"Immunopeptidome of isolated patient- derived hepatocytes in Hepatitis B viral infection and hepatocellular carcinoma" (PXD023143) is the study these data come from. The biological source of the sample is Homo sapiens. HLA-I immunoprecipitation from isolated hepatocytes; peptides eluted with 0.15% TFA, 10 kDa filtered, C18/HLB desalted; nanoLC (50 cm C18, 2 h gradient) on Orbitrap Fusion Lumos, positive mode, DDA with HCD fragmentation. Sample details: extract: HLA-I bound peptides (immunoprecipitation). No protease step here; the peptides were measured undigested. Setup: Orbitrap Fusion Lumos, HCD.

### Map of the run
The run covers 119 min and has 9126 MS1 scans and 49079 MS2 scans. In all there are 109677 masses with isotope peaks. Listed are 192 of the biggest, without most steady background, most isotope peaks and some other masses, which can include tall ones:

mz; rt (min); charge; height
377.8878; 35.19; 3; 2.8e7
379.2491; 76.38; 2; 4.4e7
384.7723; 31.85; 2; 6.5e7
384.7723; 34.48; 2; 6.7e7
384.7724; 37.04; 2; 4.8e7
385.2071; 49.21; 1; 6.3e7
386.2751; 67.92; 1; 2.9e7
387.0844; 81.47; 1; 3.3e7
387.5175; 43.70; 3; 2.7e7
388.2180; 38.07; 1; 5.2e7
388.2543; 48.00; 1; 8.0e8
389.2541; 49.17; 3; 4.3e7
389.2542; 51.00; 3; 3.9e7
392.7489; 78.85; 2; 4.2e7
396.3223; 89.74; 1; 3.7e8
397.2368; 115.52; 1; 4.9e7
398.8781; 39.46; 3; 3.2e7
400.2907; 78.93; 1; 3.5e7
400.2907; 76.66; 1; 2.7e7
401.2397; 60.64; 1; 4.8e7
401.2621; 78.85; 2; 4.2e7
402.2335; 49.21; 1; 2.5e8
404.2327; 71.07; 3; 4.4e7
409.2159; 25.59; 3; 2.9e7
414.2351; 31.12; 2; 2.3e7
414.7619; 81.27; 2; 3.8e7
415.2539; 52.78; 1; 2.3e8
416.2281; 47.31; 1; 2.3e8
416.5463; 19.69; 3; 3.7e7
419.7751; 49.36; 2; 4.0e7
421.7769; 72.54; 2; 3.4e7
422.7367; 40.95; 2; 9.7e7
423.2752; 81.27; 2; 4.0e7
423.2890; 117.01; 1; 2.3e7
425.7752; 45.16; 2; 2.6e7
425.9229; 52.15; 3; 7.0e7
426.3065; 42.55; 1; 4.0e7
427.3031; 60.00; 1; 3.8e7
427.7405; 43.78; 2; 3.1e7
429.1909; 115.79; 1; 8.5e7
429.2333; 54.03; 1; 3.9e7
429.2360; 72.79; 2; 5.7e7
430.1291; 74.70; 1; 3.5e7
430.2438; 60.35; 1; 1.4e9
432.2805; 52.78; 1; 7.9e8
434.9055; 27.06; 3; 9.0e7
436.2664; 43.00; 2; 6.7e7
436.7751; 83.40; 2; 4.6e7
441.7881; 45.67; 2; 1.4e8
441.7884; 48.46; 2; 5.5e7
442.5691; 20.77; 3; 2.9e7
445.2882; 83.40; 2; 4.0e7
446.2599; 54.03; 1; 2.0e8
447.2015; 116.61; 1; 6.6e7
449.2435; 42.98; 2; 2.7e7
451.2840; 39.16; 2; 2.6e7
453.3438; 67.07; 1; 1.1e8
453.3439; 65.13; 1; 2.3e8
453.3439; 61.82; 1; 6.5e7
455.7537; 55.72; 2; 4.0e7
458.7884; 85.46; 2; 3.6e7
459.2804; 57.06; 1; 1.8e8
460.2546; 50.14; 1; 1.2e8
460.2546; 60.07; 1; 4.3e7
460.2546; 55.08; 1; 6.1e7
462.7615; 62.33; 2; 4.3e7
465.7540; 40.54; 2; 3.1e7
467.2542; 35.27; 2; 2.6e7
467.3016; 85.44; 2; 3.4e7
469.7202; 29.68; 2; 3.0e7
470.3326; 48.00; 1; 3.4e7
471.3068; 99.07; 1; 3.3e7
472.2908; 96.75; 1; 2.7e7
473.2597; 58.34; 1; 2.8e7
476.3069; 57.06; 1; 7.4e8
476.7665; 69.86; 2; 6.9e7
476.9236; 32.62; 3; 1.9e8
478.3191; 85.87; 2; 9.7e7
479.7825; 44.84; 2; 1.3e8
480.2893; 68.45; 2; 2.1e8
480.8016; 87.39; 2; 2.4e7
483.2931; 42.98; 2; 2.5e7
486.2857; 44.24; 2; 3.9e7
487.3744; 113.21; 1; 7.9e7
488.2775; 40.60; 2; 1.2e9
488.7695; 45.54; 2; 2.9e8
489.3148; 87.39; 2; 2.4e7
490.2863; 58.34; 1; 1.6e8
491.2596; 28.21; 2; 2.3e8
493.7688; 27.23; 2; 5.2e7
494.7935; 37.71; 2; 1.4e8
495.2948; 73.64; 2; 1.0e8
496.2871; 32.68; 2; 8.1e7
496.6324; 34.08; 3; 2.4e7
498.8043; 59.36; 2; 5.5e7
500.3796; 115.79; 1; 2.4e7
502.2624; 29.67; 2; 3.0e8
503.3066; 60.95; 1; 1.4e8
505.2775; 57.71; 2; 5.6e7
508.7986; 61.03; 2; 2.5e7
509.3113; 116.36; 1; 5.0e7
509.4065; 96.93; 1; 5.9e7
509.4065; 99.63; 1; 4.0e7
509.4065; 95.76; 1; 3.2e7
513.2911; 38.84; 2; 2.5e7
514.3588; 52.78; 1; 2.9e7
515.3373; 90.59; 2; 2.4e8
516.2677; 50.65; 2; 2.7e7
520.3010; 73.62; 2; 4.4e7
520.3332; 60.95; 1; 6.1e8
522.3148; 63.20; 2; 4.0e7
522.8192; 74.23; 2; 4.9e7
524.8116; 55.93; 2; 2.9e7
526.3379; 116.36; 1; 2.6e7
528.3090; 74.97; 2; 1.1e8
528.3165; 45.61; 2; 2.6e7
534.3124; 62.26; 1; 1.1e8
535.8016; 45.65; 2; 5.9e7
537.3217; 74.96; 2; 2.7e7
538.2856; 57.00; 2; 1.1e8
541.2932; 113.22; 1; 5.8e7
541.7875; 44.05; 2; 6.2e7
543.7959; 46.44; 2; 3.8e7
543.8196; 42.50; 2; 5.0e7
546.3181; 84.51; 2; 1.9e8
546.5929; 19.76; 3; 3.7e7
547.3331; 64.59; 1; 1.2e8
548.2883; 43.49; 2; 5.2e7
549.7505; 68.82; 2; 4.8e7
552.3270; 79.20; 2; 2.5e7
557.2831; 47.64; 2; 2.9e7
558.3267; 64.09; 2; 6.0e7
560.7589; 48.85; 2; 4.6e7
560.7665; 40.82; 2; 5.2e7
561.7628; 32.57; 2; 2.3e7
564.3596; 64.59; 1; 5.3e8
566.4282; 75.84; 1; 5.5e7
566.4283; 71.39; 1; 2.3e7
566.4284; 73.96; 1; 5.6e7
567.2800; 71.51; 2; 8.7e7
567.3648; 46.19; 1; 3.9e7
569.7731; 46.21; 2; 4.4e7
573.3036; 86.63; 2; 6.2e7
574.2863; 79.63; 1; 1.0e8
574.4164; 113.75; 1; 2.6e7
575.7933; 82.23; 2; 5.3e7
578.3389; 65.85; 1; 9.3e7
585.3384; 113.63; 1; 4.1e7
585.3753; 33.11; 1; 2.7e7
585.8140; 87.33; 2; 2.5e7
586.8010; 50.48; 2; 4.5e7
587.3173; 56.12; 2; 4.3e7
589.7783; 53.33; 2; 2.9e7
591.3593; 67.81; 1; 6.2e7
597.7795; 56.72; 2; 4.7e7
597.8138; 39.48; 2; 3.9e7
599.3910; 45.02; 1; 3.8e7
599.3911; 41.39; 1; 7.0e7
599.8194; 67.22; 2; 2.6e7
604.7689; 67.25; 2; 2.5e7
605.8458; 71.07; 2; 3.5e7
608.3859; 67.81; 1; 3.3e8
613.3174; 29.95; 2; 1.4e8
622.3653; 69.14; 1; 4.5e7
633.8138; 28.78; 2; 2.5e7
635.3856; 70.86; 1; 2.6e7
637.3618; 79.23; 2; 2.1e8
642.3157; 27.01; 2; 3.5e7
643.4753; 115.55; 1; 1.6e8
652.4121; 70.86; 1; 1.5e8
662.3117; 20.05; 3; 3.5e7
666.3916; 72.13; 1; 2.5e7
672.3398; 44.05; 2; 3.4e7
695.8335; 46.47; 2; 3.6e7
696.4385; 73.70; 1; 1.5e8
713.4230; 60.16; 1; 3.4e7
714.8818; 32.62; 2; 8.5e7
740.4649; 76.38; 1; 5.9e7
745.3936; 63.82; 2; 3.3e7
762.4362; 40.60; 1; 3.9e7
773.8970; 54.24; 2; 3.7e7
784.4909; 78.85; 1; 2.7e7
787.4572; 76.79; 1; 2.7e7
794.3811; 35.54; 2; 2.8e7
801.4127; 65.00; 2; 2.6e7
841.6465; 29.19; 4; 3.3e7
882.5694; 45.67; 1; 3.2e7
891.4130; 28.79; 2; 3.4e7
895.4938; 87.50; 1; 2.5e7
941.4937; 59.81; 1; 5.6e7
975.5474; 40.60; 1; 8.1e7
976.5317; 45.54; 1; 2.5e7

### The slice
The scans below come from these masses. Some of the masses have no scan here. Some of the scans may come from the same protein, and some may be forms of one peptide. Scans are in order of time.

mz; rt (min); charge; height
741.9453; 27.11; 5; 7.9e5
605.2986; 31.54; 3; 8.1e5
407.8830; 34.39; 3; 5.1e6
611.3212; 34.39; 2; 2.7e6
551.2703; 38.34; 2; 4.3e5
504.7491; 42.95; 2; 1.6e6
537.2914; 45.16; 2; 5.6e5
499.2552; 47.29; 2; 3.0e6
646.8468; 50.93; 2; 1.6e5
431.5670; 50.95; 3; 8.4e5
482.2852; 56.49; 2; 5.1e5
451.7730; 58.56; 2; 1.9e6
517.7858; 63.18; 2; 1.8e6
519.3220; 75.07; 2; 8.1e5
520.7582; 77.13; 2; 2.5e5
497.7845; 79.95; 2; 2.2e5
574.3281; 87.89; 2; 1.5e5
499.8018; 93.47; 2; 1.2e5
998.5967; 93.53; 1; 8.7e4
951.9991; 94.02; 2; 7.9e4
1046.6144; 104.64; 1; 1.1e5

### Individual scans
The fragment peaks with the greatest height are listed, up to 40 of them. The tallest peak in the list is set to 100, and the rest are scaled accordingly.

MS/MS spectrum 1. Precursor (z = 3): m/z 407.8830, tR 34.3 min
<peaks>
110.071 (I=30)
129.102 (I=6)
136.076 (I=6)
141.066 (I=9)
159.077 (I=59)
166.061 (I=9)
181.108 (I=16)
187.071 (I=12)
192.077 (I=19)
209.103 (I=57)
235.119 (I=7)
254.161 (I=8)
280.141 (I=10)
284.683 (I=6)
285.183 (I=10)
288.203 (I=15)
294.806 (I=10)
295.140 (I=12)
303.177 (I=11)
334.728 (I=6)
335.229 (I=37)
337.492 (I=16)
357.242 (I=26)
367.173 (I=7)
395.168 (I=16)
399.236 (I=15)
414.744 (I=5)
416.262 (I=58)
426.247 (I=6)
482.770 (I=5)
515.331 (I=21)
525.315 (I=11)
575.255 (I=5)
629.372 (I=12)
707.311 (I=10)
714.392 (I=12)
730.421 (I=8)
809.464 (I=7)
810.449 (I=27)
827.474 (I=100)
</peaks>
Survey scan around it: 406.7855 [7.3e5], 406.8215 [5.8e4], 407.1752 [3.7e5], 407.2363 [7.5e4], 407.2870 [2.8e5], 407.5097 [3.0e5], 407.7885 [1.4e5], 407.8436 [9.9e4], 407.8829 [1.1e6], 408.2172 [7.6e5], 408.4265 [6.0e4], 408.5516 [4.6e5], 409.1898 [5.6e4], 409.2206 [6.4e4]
Identified fragments:
| m/z | ion |
|---|---|
| 288.203 | y2 +RL |
| 416.262 | y3 +Q |
| 515.331 | y4 +V |
| 629.372 | y5 +N |
| 730.421 | y6 +T |
| 827.474 | y7 +P |
| 482.770 | y8++ +H |
| 187.071 | b2 +DA |
| 395.168 | b4 +AH |
| 707.311 | b7 +PTN |
| 399.236 | y3-NH3 |
| 809.464 | y7-H2O |
| 810.449 | y7-NH3 |
| 575.255 | b6-H2O |
| 159.077 | a2 |
| 367.173 | a4 |
| 181.108 | AH-CO internal |
| 209.103 | AH internal |
| 235.119 | HP internal |
| 280.141 | AAH internal |
| 110.071 | immonium H |
Best hit: DAAHPTNVQRL (high, 99%)

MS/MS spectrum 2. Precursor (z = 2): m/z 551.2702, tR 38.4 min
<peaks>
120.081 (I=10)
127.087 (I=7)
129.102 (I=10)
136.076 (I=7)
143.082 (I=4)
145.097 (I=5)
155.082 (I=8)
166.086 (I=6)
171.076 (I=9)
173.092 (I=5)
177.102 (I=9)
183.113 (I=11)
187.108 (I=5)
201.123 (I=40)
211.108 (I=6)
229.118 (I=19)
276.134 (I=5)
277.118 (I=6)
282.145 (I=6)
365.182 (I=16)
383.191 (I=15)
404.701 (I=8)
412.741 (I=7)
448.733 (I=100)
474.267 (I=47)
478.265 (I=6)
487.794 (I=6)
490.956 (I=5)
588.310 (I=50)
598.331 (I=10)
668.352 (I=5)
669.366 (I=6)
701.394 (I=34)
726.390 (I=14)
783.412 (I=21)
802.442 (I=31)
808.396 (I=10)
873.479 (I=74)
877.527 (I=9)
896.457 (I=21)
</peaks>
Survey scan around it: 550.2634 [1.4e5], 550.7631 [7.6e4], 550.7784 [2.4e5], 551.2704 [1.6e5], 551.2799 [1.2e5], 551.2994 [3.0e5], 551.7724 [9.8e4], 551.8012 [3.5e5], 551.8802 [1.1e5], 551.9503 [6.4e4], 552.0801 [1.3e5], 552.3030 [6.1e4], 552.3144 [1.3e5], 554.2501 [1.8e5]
Identified fragments:
| m/z | ion |
|---|---|
| 166.086 | y1 +F |
| 808.396 | b8 |
| 404.701 | b8++ |
| 276.134 | y2-H2O |
| 277.118 | y2-NH3 |
| 120.081 | immonium F |
Best hit: SPIHSTGQQF (low, 45%)
Apparently also in the isolation window: EVATLNPTTR, 2+, precursor 551.30. Ions: b2 229.118, y4 474.267, y5 588.310, y6 701.394, y7 802.442, y8 873.479

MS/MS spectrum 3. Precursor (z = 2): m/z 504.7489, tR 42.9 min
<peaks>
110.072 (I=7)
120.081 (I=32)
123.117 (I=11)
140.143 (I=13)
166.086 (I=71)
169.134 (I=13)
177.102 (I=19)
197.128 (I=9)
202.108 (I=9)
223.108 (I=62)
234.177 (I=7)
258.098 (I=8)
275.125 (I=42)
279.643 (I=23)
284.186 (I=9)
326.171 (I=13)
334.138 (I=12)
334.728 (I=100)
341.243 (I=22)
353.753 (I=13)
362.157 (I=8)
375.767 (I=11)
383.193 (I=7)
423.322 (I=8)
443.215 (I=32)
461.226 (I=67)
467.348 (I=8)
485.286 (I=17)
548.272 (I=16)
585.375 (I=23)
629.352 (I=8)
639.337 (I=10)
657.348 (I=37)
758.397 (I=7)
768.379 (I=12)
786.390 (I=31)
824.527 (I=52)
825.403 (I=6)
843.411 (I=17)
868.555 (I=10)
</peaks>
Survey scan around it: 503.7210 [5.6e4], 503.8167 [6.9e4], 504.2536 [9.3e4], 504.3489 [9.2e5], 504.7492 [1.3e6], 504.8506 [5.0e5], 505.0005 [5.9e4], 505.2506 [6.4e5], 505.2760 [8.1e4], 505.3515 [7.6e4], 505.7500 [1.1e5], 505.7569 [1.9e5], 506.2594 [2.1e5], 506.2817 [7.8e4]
Identified fragments:
| m/z | ion |
|---|---|
| 166.086 | y1 +F |
| 223.108 | y2 +G |
| 548.272 | y5 +PVE |
| 275.125 | b2 +HH |
| 362.157 | b3 +S |
| 461.226 | b4 +V |
| 279.643 | b5++ +P |
| 657.348 | b6 +V |
| 786.390 | b7 +E |
| 843.411 | b8 +G |
| 334.138 | y3-H2O |
| 443.215 | b4-H2O |
| 639.337 | b6-H2O |
| 768.379 | b7-H2O |
| 825.403 | b8-H2O |
| 629.352 | a6 |
| 758.397 | a7 |
| 169.134 | VP-CO internal |
| 197.128 | VP internal |
| 326.171 | PVE internal |
| 383.193 | PVEG internal |
| 110.072 | immonium H |
| 120.081 | immonium F |
Best hit: HHSVPVEGF (high, 99%)

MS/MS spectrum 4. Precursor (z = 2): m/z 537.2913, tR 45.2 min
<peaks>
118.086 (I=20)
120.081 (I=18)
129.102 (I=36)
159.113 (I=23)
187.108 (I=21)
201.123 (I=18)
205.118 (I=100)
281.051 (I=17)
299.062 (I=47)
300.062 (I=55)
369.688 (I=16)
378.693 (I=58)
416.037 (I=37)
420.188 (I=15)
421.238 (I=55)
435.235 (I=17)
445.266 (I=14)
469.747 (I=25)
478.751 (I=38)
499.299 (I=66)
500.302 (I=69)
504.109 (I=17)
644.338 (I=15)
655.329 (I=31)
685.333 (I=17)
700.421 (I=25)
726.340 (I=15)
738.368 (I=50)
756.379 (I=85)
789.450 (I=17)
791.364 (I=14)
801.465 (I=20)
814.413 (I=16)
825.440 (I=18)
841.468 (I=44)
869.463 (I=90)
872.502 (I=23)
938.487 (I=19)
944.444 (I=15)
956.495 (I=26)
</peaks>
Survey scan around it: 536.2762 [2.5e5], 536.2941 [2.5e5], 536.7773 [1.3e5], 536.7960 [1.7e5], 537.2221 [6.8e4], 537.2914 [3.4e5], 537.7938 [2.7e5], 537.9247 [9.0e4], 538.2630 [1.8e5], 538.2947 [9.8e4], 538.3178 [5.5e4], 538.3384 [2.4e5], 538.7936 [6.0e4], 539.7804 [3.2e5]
Identified fragments:
| m/z | ion |
|---|---|
| 118.086 | y1 +V |
| 205.118 | y2 +S |
| 789.450 | y7 |
| 655.329 | b5 |
| 756.379 | b6 +T |
| 378.693 | b6++ |
| 869.463 | b7 +I |
| 435.235 | b7++ |
| 956.495 | b8 +S |
| 478.751 | b8++ |
| 187.108 | y2-H2O |
| 738.368 | b6-H2O |
| 369.688 | b6-H2O++ |
| 938.487 | b8-H2O |
| 469.747 | b8-H2O++ |
| 841.468 | a7 |
| 201.123 | IS internal |
| 120.081 | immonium F |
Best hit: FHRVDTISV (high, 99%)

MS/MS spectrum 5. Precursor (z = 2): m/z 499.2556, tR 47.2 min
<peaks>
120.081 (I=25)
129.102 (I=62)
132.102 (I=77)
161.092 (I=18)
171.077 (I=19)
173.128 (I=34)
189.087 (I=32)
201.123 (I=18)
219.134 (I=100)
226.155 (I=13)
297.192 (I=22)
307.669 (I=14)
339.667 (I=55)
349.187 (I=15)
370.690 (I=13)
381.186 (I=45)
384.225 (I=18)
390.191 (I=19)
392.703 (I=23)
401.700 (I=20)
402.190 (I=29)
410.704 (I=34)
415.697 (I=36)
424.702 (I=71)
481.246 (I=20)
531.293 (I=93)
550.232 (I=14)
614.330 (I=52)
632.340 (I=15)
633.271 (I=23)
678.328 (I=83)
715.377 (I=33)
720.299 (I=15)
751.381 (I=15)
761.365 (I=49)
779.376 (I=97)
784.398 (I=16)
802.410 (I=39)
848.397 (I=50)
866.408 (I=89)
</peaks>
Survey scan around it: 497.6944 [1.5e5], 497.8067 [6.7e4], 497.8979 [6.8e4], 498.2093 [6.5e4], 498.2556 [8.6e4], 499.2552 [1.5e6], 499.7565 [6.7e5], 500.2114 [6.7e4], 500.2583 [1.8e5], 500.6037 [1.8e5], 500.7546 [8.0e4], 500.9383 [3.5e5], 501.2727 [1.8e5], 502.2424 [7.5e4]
Identified fragments:
| m/z | ion |
|---|---|
| 132.102 | y1 +I |
| 219.134 | y2 +S |
| 226.155 | b2 +KP |
| 297.192 | b3 +A |
| 384.225 | b4 +S |
| 531.293 | b5 +F |
| 678.328 | b6 +M(+15.99) |
| 339.667 | b6++ |
| 779.376 | b7 +T |
| 390.191 | b7++ |
| 866.408 | b8 +S |
| 201.123 | y2-H2O |
| 614.330 | b6-CH4SO |
| 715.377 | b7-CH4SO |
| 761.365 | b7-H2O |
| 381.186 | b7-H2O++ |
| 802.410 | b8-CH4SO |
| 848.397 | b8-H2O |
| 424.702 | b8-H2O++ |
| 751.381 | a7 |
| 161.092 | TS-CO internal |
| 171.077 | TS-H2O internal |
| 189.087 | TS internal |
| 550.232 | PASFM(+15.99) internal |
| 120.081 | immonium F |
Best hit: KPASFM(+15.99)TSI (high, 99%)

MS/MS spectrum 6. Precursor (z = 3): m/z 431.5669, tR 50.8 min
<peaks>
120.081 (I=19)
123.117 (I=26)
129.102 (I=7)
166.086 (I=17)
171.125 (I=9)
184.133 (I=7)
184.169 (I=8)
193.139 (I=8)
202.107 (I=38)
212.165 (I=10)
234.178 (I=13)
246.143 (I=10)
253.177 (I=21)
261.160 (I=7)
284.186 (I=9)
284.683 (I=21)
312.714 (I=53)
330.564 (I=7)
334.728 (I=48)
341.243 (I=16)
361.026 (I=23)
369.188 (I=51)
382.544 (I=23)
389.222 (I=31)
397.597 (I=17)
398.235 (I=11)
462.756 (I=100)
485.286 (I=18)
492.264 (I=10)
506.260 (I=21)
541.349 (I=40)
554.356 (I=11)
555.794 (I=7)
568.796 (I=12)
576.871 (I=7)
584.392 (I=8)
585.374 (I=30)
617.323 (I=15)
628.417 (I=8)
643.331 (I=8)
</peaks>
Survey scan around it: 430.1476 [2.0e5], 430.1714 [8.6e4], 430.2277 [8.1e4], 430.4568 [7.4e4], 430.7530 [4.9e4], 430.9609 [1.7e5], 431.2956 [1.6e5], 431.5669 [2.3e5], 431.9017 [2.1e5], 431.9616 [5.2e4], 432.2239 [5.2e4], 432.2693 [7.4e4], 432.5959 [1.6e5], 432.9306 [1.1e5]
Identified fragments:
| m/z | ion |
|---|---|
| 166.086 | y1 +F |
| 398.235 | y6++ |
| 462.756 | y7++ +E |
| 568.796 | y9++ +PD |
| 369.188 | b3 +RPD |
| 506.260 | b8-NH3++ |
| 555.794 | b9-NH3++ |
| 120.081 | immonium F |
Best hit: RPDERRFAVF (fairly high, 85%)

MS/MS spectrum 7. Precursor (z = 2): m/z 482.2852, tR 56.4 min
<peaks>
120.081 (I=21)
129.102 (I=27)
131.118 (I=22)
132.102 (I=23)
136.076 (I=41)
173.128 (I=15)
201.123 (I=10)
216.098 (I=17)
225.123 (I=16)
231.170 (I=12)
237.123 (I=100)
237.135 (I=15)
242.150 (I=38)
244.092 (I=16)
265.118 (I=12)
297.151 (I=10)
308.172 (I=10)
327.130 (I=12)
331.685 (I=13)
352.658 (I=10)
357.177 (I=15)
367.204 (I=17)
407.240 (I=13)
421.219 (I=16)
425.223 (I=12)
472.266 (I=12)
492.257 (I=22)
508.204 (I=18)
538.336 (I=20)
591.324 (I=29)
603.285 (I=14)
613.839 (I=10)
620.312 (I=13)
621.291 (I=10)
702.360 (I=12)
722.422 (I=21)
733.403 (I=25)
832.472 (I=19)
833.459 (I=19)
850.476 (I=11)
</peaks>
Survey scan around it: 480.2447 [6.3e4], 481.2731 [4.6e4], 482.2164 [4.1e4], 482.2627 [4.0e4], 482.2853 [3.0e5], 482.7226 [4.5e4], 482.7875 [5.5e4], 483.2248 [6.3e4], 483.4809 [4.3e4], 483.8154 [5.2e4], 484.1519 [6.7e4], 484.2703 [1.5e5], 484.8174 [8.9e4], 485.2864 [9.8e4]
Identified fragments:
| m/z | ion |
|---|---|
| 132.102 | y1 +L |
| 231.170 | y2 +V |
| 538.336 | y5 +HVA |
| 722.422 | y7 +SP |
| 850.476 | y8 +Q |
| 242.150 | b2 +IQ |
| 331.685 | b6++ |
| 733.403 | b7 +A |
| 367.204 | b7++ |
| 832.472 | b8 +V |
| 833.459 | y8-NH3 |
| 225.123 | b2-NH3 |
| 308.172 | HVA internal |
| 407.240 | HVAV internal |
| 421.219 | SPHV internal |
Best hit: IQSPHVAVL (high, 99%)

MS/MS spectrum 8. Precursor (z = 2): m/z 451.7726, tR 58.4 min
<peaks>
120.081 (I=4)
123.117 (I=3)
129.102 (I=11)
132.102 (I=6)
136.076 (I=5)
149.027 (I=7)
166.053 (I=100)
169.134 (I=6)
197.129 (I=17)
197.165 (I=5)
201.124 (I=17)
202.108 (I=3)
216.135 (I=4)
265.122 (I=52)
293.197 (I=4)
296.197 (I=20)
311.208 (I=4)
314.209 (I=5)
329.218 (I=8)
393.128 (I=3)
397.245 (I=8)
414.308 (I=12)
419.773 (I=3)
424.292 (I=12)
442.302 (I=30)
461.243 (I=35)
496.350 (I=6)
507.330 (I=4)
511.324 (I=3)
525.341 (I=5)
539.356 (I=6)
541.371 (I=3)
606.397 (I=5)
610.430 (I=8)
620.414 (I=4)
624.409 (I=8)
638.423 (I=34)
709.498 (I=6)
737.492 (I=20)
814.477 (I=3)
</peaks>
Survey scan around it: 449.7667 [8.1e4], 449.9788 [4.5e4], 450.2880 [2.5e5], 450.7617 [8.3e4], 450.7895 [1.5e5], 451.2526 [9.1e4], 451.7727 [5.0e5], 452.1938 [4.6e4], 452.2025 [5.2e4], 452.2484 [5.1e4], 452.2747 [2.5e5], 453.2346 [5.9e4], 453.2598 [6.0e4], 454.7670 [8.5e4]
Identified fragments:
| m/z | ion |
|---|---|
| 166.053 | y1 +M(+15.99) |
| 265.122 | y2 +V |
| 461.243 | y4 +PV |
| 216.135 | b2 +KS |
| 329.218 | b3 +I |
| 442.302 | b4 +I |
| 539.356 | b5 +P |
| 638.423 | b6 +V |
| 737.492 | b7 +V |
| 201.124 | y2-CH4SO |
| 397.245 | y4-CH4SO |
| 311.208 | b3-H2O |
| 424.292 | b4-H2O |
| 620.414 | b6-H2O |
| 414.308 | a4 |
| 610.430 | a6 |
| 709.498 | a7 |
| 419.773 | p-CH4SO++ |
| 169.134 | PV-CO internal |
| 197.129 | PV internal |
| 296.197 | PVV internal |
| 314.209 | SII internal |
Best hit: KSIIPVVM(+15.99) (high, 99%)

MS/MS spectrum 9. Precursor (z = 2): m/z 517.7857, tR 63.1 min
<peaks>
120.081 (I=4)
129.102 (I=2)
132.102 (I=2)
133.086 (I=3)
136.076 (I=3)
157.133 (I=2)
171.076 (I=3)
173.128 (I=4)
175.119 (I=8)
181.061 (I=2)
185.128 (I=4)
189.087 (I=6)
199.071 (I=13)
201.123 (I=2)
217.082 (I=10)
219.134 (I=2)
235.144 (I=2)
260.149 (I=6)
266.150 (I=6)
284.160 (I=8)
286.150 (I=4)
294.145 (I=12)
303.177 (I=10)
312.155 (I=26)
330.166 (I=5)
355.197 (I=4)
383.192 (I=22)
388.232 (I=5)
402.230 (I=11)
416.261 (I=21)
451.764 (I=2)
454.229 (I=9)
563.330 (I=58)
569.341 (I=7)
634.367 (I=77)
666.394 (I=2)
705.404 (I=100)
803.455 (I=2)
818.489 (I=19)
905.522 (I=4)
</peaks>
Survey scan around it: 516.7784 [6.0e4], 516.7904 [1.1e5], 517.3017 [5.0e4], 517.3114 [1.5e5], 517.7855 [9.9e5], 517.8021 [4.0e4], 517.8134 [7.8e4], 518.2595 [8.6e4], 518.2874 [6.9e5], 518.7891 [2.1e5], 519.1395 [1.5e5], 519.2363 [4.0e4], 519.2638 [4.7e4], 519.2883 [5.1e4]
Identified fragments:
| m/z | ion |
|---|---|
| 175.119 | y1 +R |
| 303.177 | y2 +Q |
| 416.261 | y3 +I |
| 563.330 | y4 +F |
| 634.367 | y5 +A |
| 705.404 | y6 +A |
| 818.489 | y7 +I |
| 905.522 | y8 +S |
| 217.082 | b2 +ES |
| 330.166 | b3 +I |
| 286.150 | y2-NH3 |
| 199.071 | b2-H2O |
| 312.155 | b3-H2O |
| 383.192 | b4-H2O |
| 454.229 | b5-H2O |
| 189.087 | a2 |
| 157.133 | IA-CO internal |
| 173.128 | SI-CO internal |
| 185.128 | IA internal |
| 201.123 | SI internal |
| 120.081 | immonium F |
Best hit: ESIAAFIQR (high, 99%)

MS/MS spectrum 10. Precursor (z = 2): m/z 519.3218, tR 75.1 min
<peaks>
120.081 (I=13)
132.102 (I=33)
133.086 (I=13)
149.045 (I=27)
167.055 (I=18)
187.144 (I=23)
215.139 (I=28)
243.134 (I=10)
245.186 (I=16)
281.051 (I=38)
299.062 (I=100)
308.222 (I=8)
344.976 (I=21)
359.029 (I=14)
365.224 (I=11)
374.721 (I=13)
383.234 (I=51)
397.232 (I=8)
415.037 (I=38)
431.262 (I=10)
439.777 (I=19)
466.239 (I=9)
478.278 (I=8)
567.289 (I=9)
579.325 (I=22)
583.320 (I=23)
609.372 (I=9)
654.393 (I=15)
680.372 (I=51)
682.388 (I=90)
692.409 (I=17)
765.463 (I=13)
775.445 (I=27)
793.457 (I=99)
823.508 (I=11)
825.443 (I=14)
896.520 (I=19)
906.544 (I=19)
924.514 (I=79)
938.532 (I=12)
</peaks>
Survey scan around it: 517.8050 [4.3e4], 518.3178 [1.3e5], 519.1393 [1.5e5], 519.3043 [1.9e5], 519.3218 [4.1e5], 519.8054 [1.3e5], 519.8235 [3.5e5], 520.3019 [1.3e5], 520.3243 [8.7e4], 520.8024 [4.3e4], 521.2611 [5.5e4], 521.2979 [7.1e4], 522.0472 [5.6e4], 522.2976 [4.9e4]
Identified fragments:
| m/z | ion |
|---|---|
| 132.102 | y1 +L |
| 245.186 | y2 +L |
| 609.372 | y5 +HNL |
| 823.508 | y7 +TL |
| 215.139 | b2 +IT |
| 680.372 | b6 |
| 793.457 | b7 +L |
| 397.232 | b7++ |
| 906.544 | b8 +L |
| 775.445 | b7-H2O |
| 187.144 | a2 |
| 765.463 | a7 |
| 466.239 | TLHN internal |
| 478.278 | LHNL internal |
Best hit: ITTLHNLLL (high, 98%)

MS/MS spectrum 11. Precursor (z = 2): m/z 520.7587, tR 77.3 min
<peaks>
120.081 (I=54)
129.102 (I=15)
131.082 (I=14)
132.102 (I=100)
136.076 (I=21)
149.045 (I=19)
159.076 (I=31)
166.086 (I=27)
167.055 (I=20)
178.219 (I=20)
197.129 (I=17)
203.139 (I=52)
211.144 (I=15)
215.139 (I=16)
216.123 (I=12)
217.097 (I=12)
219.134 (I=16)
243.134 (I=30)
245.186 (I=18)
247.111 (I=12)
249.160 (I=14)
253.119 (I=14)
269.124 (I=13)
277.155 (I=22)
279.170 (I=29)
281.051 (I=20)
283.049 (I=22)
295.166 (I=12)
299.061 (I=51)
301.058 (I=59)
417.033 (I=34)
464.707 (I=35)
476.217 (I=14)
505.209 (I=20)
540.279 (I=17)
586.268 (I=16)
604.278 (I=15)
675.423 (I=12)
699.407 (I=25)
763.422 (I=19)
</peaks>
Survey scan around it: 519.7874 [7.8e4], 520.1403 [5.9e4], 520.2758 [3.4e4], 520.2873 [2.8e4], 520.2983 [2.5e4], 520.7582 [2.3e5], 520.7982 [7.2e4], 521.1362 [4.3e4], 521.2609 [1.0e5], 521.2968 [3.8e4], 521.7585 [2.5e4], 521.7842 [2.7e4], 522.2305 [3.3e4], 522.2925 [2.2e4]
Identified fragments:
| m/z | ion |
|---|---|
| 132.102 | y1 +L |
| 203.139 | y2 +A |
| 505.209 | b6 |
| 604.278 | b7 +V |
| 269.124 | b4-H2O |
| 540.279 | b7-CH4SO |
| 586.268 | b7-H2O |
| 120.081 | immonium F |
Best hit: GASAAM(+15.99)VFSAL (fairly high, 90%)

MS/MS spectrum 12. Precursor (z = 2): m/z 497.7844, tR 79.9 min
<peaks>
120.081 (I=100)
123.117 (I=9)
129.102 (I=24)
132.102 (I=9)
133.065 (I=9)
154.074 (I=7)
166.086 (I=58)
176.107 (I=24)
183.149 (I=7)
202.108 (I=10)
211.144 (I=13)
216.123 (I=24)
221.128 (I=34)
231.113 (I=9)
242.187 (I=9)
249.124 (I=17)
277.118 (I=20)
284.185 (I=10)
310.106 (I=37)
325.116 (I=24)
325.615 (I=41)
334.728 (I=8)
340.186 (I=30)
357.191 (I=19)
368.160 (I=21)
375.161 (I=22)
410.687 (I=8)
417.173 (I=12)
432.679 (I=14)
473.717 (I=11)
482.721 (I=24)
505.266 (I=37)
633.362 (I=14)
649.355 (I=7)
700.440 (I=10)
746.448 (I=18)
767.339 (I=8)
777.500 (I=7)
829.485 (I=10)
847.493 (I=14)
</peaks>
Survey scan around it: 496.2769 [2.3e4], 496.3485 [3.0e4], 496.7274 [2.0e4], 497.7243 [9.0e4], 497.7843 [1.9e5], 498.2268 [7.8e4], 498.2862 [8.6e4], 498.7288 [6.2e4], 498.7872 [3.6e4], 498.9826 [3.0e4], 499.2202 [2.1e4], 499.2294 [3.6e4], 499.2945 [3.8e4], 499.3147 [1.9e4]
Identified fragments:
| m/z | ion |
|---|---|
| 166.086 | y1 +F |
| 505.266 | y4 +PLE |
| 633.362 | y5 +K |
| 746.448 | y6 +L |
| 847.493 | y7 +T |
| 249.124 | b2 +FT |
| 700.440 | b6 |
| 829.485 | b7 +E |
| 277.118 | y2-H2O |
| 231.113 | b2-H2O |
| 221.128 | a2 |
| 183.149 | PL-CO internal |
| 211.144 | PL internal |
| 242.187 | LK internal |
| 340.186 | PLE internal |
| 120.081 | immonium F |
Best hit: FTLKPLEF (high, 98%)

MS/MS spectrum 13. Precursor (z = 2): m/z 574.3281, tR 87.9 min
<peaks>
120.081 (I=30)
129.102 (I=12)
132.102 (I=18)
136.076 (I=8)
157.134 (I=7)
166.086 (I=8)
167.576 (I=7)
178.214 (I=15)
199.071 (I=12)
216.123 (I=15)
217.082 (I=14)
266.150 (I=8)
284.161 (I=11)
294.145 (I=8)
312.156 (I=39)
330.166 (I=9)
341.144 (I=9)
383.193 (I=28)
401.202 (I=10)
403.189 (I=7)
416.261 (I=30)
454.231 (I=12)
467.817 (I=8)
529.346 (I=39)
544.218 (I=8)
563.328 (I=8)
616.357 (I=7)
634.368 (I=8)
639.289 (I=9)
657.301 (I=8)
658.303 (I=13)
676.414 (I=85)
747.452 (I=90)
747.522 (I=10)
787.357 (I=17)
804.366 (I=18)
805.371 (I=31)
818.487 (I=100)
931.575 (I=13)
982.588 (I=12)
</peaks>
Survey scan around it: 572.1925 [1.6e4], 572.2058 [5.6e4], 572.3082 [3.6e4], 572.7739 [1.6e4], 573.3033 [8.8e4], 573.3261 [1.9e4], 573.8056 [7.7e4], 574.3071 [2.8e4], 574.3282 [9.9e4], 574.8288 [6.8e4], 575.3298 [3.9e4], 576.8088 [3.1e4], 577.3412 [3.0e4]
Against scan 9, this peptide measures about 113.08 Da heavier. Shared peaks include that scan's b2 and b3. Shifted by that mass: scan 9's y2 to 416.261 (y3 here), y3 to 529.346 (y4 here), y4 to 676.414 (y5 here), y5 to 747.452 (y6 here), y6 to 818.487 (y7 here).
Identified fragments:
| m/z | ion |
|---|---|
| 132.102 | y1 +L |
| 416.261 | y3 +QR |
| 529.346 | y4 +I |
| 676.414 | y5 +F |
| 747.452 | y6 +A |
| 818.487 | y7 +A |
| 931.575 | y8 +I |
| 217.082 | b2 +ES |
| 330.166 | b3 +I |
| 401.202 | b4 +A |
| 199.071 | b2-H2O |
| 312.156 | b3-H2O |
| 383.193 | b4-H2O |
| 454.231 | b5-H2O |
| 120.081 | immonium F |
Best hit: ESIAAFIQRL (high, 99%)

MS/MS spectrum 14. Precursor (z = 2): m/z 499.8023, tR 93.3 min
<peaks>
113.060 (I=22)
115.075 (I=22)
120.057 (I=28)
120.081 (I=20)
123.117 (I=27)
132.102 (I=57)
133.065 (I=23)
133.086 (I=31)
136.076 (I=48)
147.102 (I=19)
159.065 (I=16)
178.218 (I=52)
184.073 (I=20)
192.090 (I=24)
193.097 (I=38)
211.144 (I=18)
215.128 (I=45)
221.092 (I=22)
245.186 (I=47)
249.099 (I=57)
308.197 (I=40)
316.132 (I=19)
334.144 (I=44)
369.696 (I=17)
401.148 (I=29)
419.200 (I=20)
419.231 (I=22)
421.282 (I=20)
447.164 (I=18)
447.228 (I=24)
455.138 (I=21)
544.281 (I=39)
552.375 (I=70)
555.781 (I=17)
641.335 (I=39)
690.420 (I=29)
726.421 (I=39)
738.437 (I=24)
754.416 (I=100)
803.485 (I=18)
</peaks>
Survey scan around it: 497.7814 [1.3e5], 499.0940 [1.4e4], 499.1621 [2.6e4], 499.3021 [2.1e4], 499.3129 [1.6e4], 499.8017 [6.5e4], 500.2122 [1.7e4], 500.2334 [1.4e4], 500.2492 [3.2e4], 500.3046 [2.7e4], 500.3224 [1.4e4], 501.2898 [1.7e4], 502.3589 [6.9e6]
Identified fragments:
| m/z | ion |
|---|---|
| 132.102 | y1 +L |
| 245.186 | y2 +L |
| 552.375 | y5 +PPL |
| 334.144 | b3 +VSM(+15.99) |
| 447.228 | b4 +I |
| 544.281 | b5 +P |
| 641.335 | b6 +P |
| 754.416 | b7 +L |
| 316.132 | b3-H2O |
| 690.420 | b7-CH4SO |
| 419.231 | a4 |
| 726.421 | a7 |
| 308.197 | IPP internal |
| 421.282 | IPPL internal |
Best hit: VSM(+15.99)IPPLLL (high, 99%)

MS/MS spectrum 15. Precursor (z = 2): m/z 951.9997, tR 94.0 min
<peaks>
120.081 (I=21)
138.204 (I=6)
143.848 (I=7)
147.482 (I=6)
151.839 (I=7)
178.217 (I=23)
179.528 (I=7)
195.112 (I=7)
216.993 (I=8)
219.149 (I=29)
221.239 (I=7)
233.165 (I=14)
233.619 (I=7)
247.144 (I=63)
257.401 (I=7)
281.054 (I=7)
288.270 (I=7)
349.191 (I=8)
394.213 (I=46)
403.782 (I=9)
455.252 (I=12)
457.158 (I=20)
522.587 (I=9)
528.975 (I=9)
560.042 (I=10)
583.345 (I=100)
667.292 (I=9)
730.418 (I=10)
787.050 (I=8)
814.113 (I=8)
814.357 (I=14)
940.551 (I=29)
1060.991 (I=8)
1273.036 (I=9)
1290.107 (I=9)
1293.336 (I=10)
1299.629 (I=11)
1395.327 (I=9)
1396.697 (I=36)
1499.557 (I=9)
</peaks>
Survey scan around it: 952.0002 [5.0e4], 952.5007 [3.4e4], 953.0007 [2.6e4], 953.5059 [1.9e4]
Identified fragments:
| m/z | ion |
|---|---|
| 583.345 | y5 |
| 730.418 | y6 +F |
| 940.551 | y8 +PL |
| 1396.697 | y12 |
| 247.144 | b2 +FV |
| 394.213 | b3 +F |
| 219.149 | a2 |
| 195.112 | PP internal |
| 457.158 | PEDD internal |
| 667.292 | PEDDPL internal |
| 120.081 | immonium F |
Best hit: FVFIPEDDPLFPPIEK (fairly high, 90%)

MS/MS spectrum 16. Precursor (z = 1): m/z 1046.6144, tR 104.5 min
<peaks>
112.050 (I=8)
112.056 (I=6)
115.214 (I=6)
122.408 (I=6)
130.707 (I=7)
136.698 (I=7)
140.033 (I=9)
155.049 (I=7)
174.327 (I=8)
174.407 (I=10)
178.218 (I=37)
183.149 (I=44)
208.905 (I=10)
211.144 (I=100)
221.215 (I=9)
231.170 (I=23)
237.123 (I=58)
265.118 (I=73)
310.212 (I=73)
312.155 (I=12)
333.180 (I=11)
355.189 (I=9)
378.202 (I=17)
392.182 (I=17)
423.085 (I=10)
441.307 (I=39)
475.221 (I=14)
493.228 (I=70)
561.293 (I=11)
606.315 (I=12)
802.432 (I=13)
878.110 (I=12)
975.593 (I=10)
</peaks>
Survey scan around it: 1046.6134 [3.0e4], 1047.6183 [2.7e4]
Identified fragments:
| m/z | ion |
|---|---|
| 231.170 | y2 +VI |
| 441.307 | y4 +PL |
| 265.118 | b2 +TY |
| 378.202 | b3 +L |
| 493.228 | b4 +D |
| 606.315 | b5 +I |
| 475.221 | b4-H2O |
| 237.123 | a2 |
| 183.149 | IP-CO internal |
| 211.144 | IP internal |
| 310.212 | PLV internal |
| 392.182 | YLD internal |
Best hit: TYLDIPLVI (high, 98%)

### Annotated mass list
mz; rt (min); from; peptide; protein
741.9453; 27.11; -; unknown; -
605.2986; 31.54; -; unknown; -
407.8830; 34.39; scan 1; DAAHPTNVQRL; CTNNB1
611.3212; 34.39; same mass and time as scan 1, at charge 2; DAAHPTNVQRL; CTNNB1
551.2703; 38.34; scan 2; SPIHSTGQQF (only a guess); DCAF11, if the peptide is right
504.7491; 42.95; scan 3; HHSVPVEGF; HLA-DMA
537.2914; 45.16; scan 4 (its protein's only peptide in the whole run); FHRVDTISV; LGALS9 (or a close relative) (rests on one peptide)
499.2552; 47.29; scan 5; KPASFM(+15.99)TSI; ACLY
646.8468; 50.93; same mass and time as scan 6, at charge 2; RPDERRFAVF; DCAF11
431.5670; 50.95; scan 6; RPDERRFAVF; DCAF11
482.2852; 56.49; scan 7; IQSPHVAVL; TMCO6
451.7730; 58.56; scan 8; KSIIPVVM(+15.99); ATP6V0C
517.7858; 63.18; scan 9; ESIAAFIQR; BAG6
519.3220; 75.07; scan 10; ITTLHNLLL; CTNNB1 (or a close relative)
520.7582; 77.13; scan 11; GASAAM(+15.99)VFSAL; ATP6V0C
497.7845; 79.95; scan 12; FTLKPLEF; HLA-DMA
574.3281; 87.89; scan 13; ESIAAFIQRL; BAG6
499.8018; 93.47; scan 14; VSM(+15.99)IPPLLL; NSUN2
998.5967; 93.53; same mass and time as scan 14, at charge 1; VSM(+15.99)IPPLLL; NSUN2
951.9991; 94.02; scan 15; FVFIPEDDPLFPPIEK; NSUN2
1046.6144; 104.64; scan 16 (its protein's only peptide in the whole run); TYLDIPLVI; USP47 (rests on one peptide)

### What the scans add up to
- Scans 1 and 10: 2 peptides of Catenin beta-1 (CTNNB1, P35222). These scans cover residues 115-125 and 256-264 of its 781 residues. 1 of the peptides could also come from a close relative.
- Scans 3 and 12: 2 peptides of HLA class II histocompatibility antigen, DM alpha chain (HLA-DMA, P28067). These scans cover residues 132-139 and 163-171 of its 261 residues.
- Scans 8 and 11: 2 peptides of V-type proton ATPase 16 kDa proteolipid subunit c (ATP6V0C, P27449). These scans cover residues 18-28 and 54-61 of its 155 residues.
- Scans 9 and 13: 2 peptides of Large proline-rich protein BAG6 (BAG6, P46379). These scans cover residues 724-733 of its 1132 residues.
- Scans 14 and 15: 2 peptides of RNA cytosine C(5)-methyltransferase NSUN2 (NSUN2, Q08J23). These scans cover residues 164-172 and 520-535 of its 767 residues.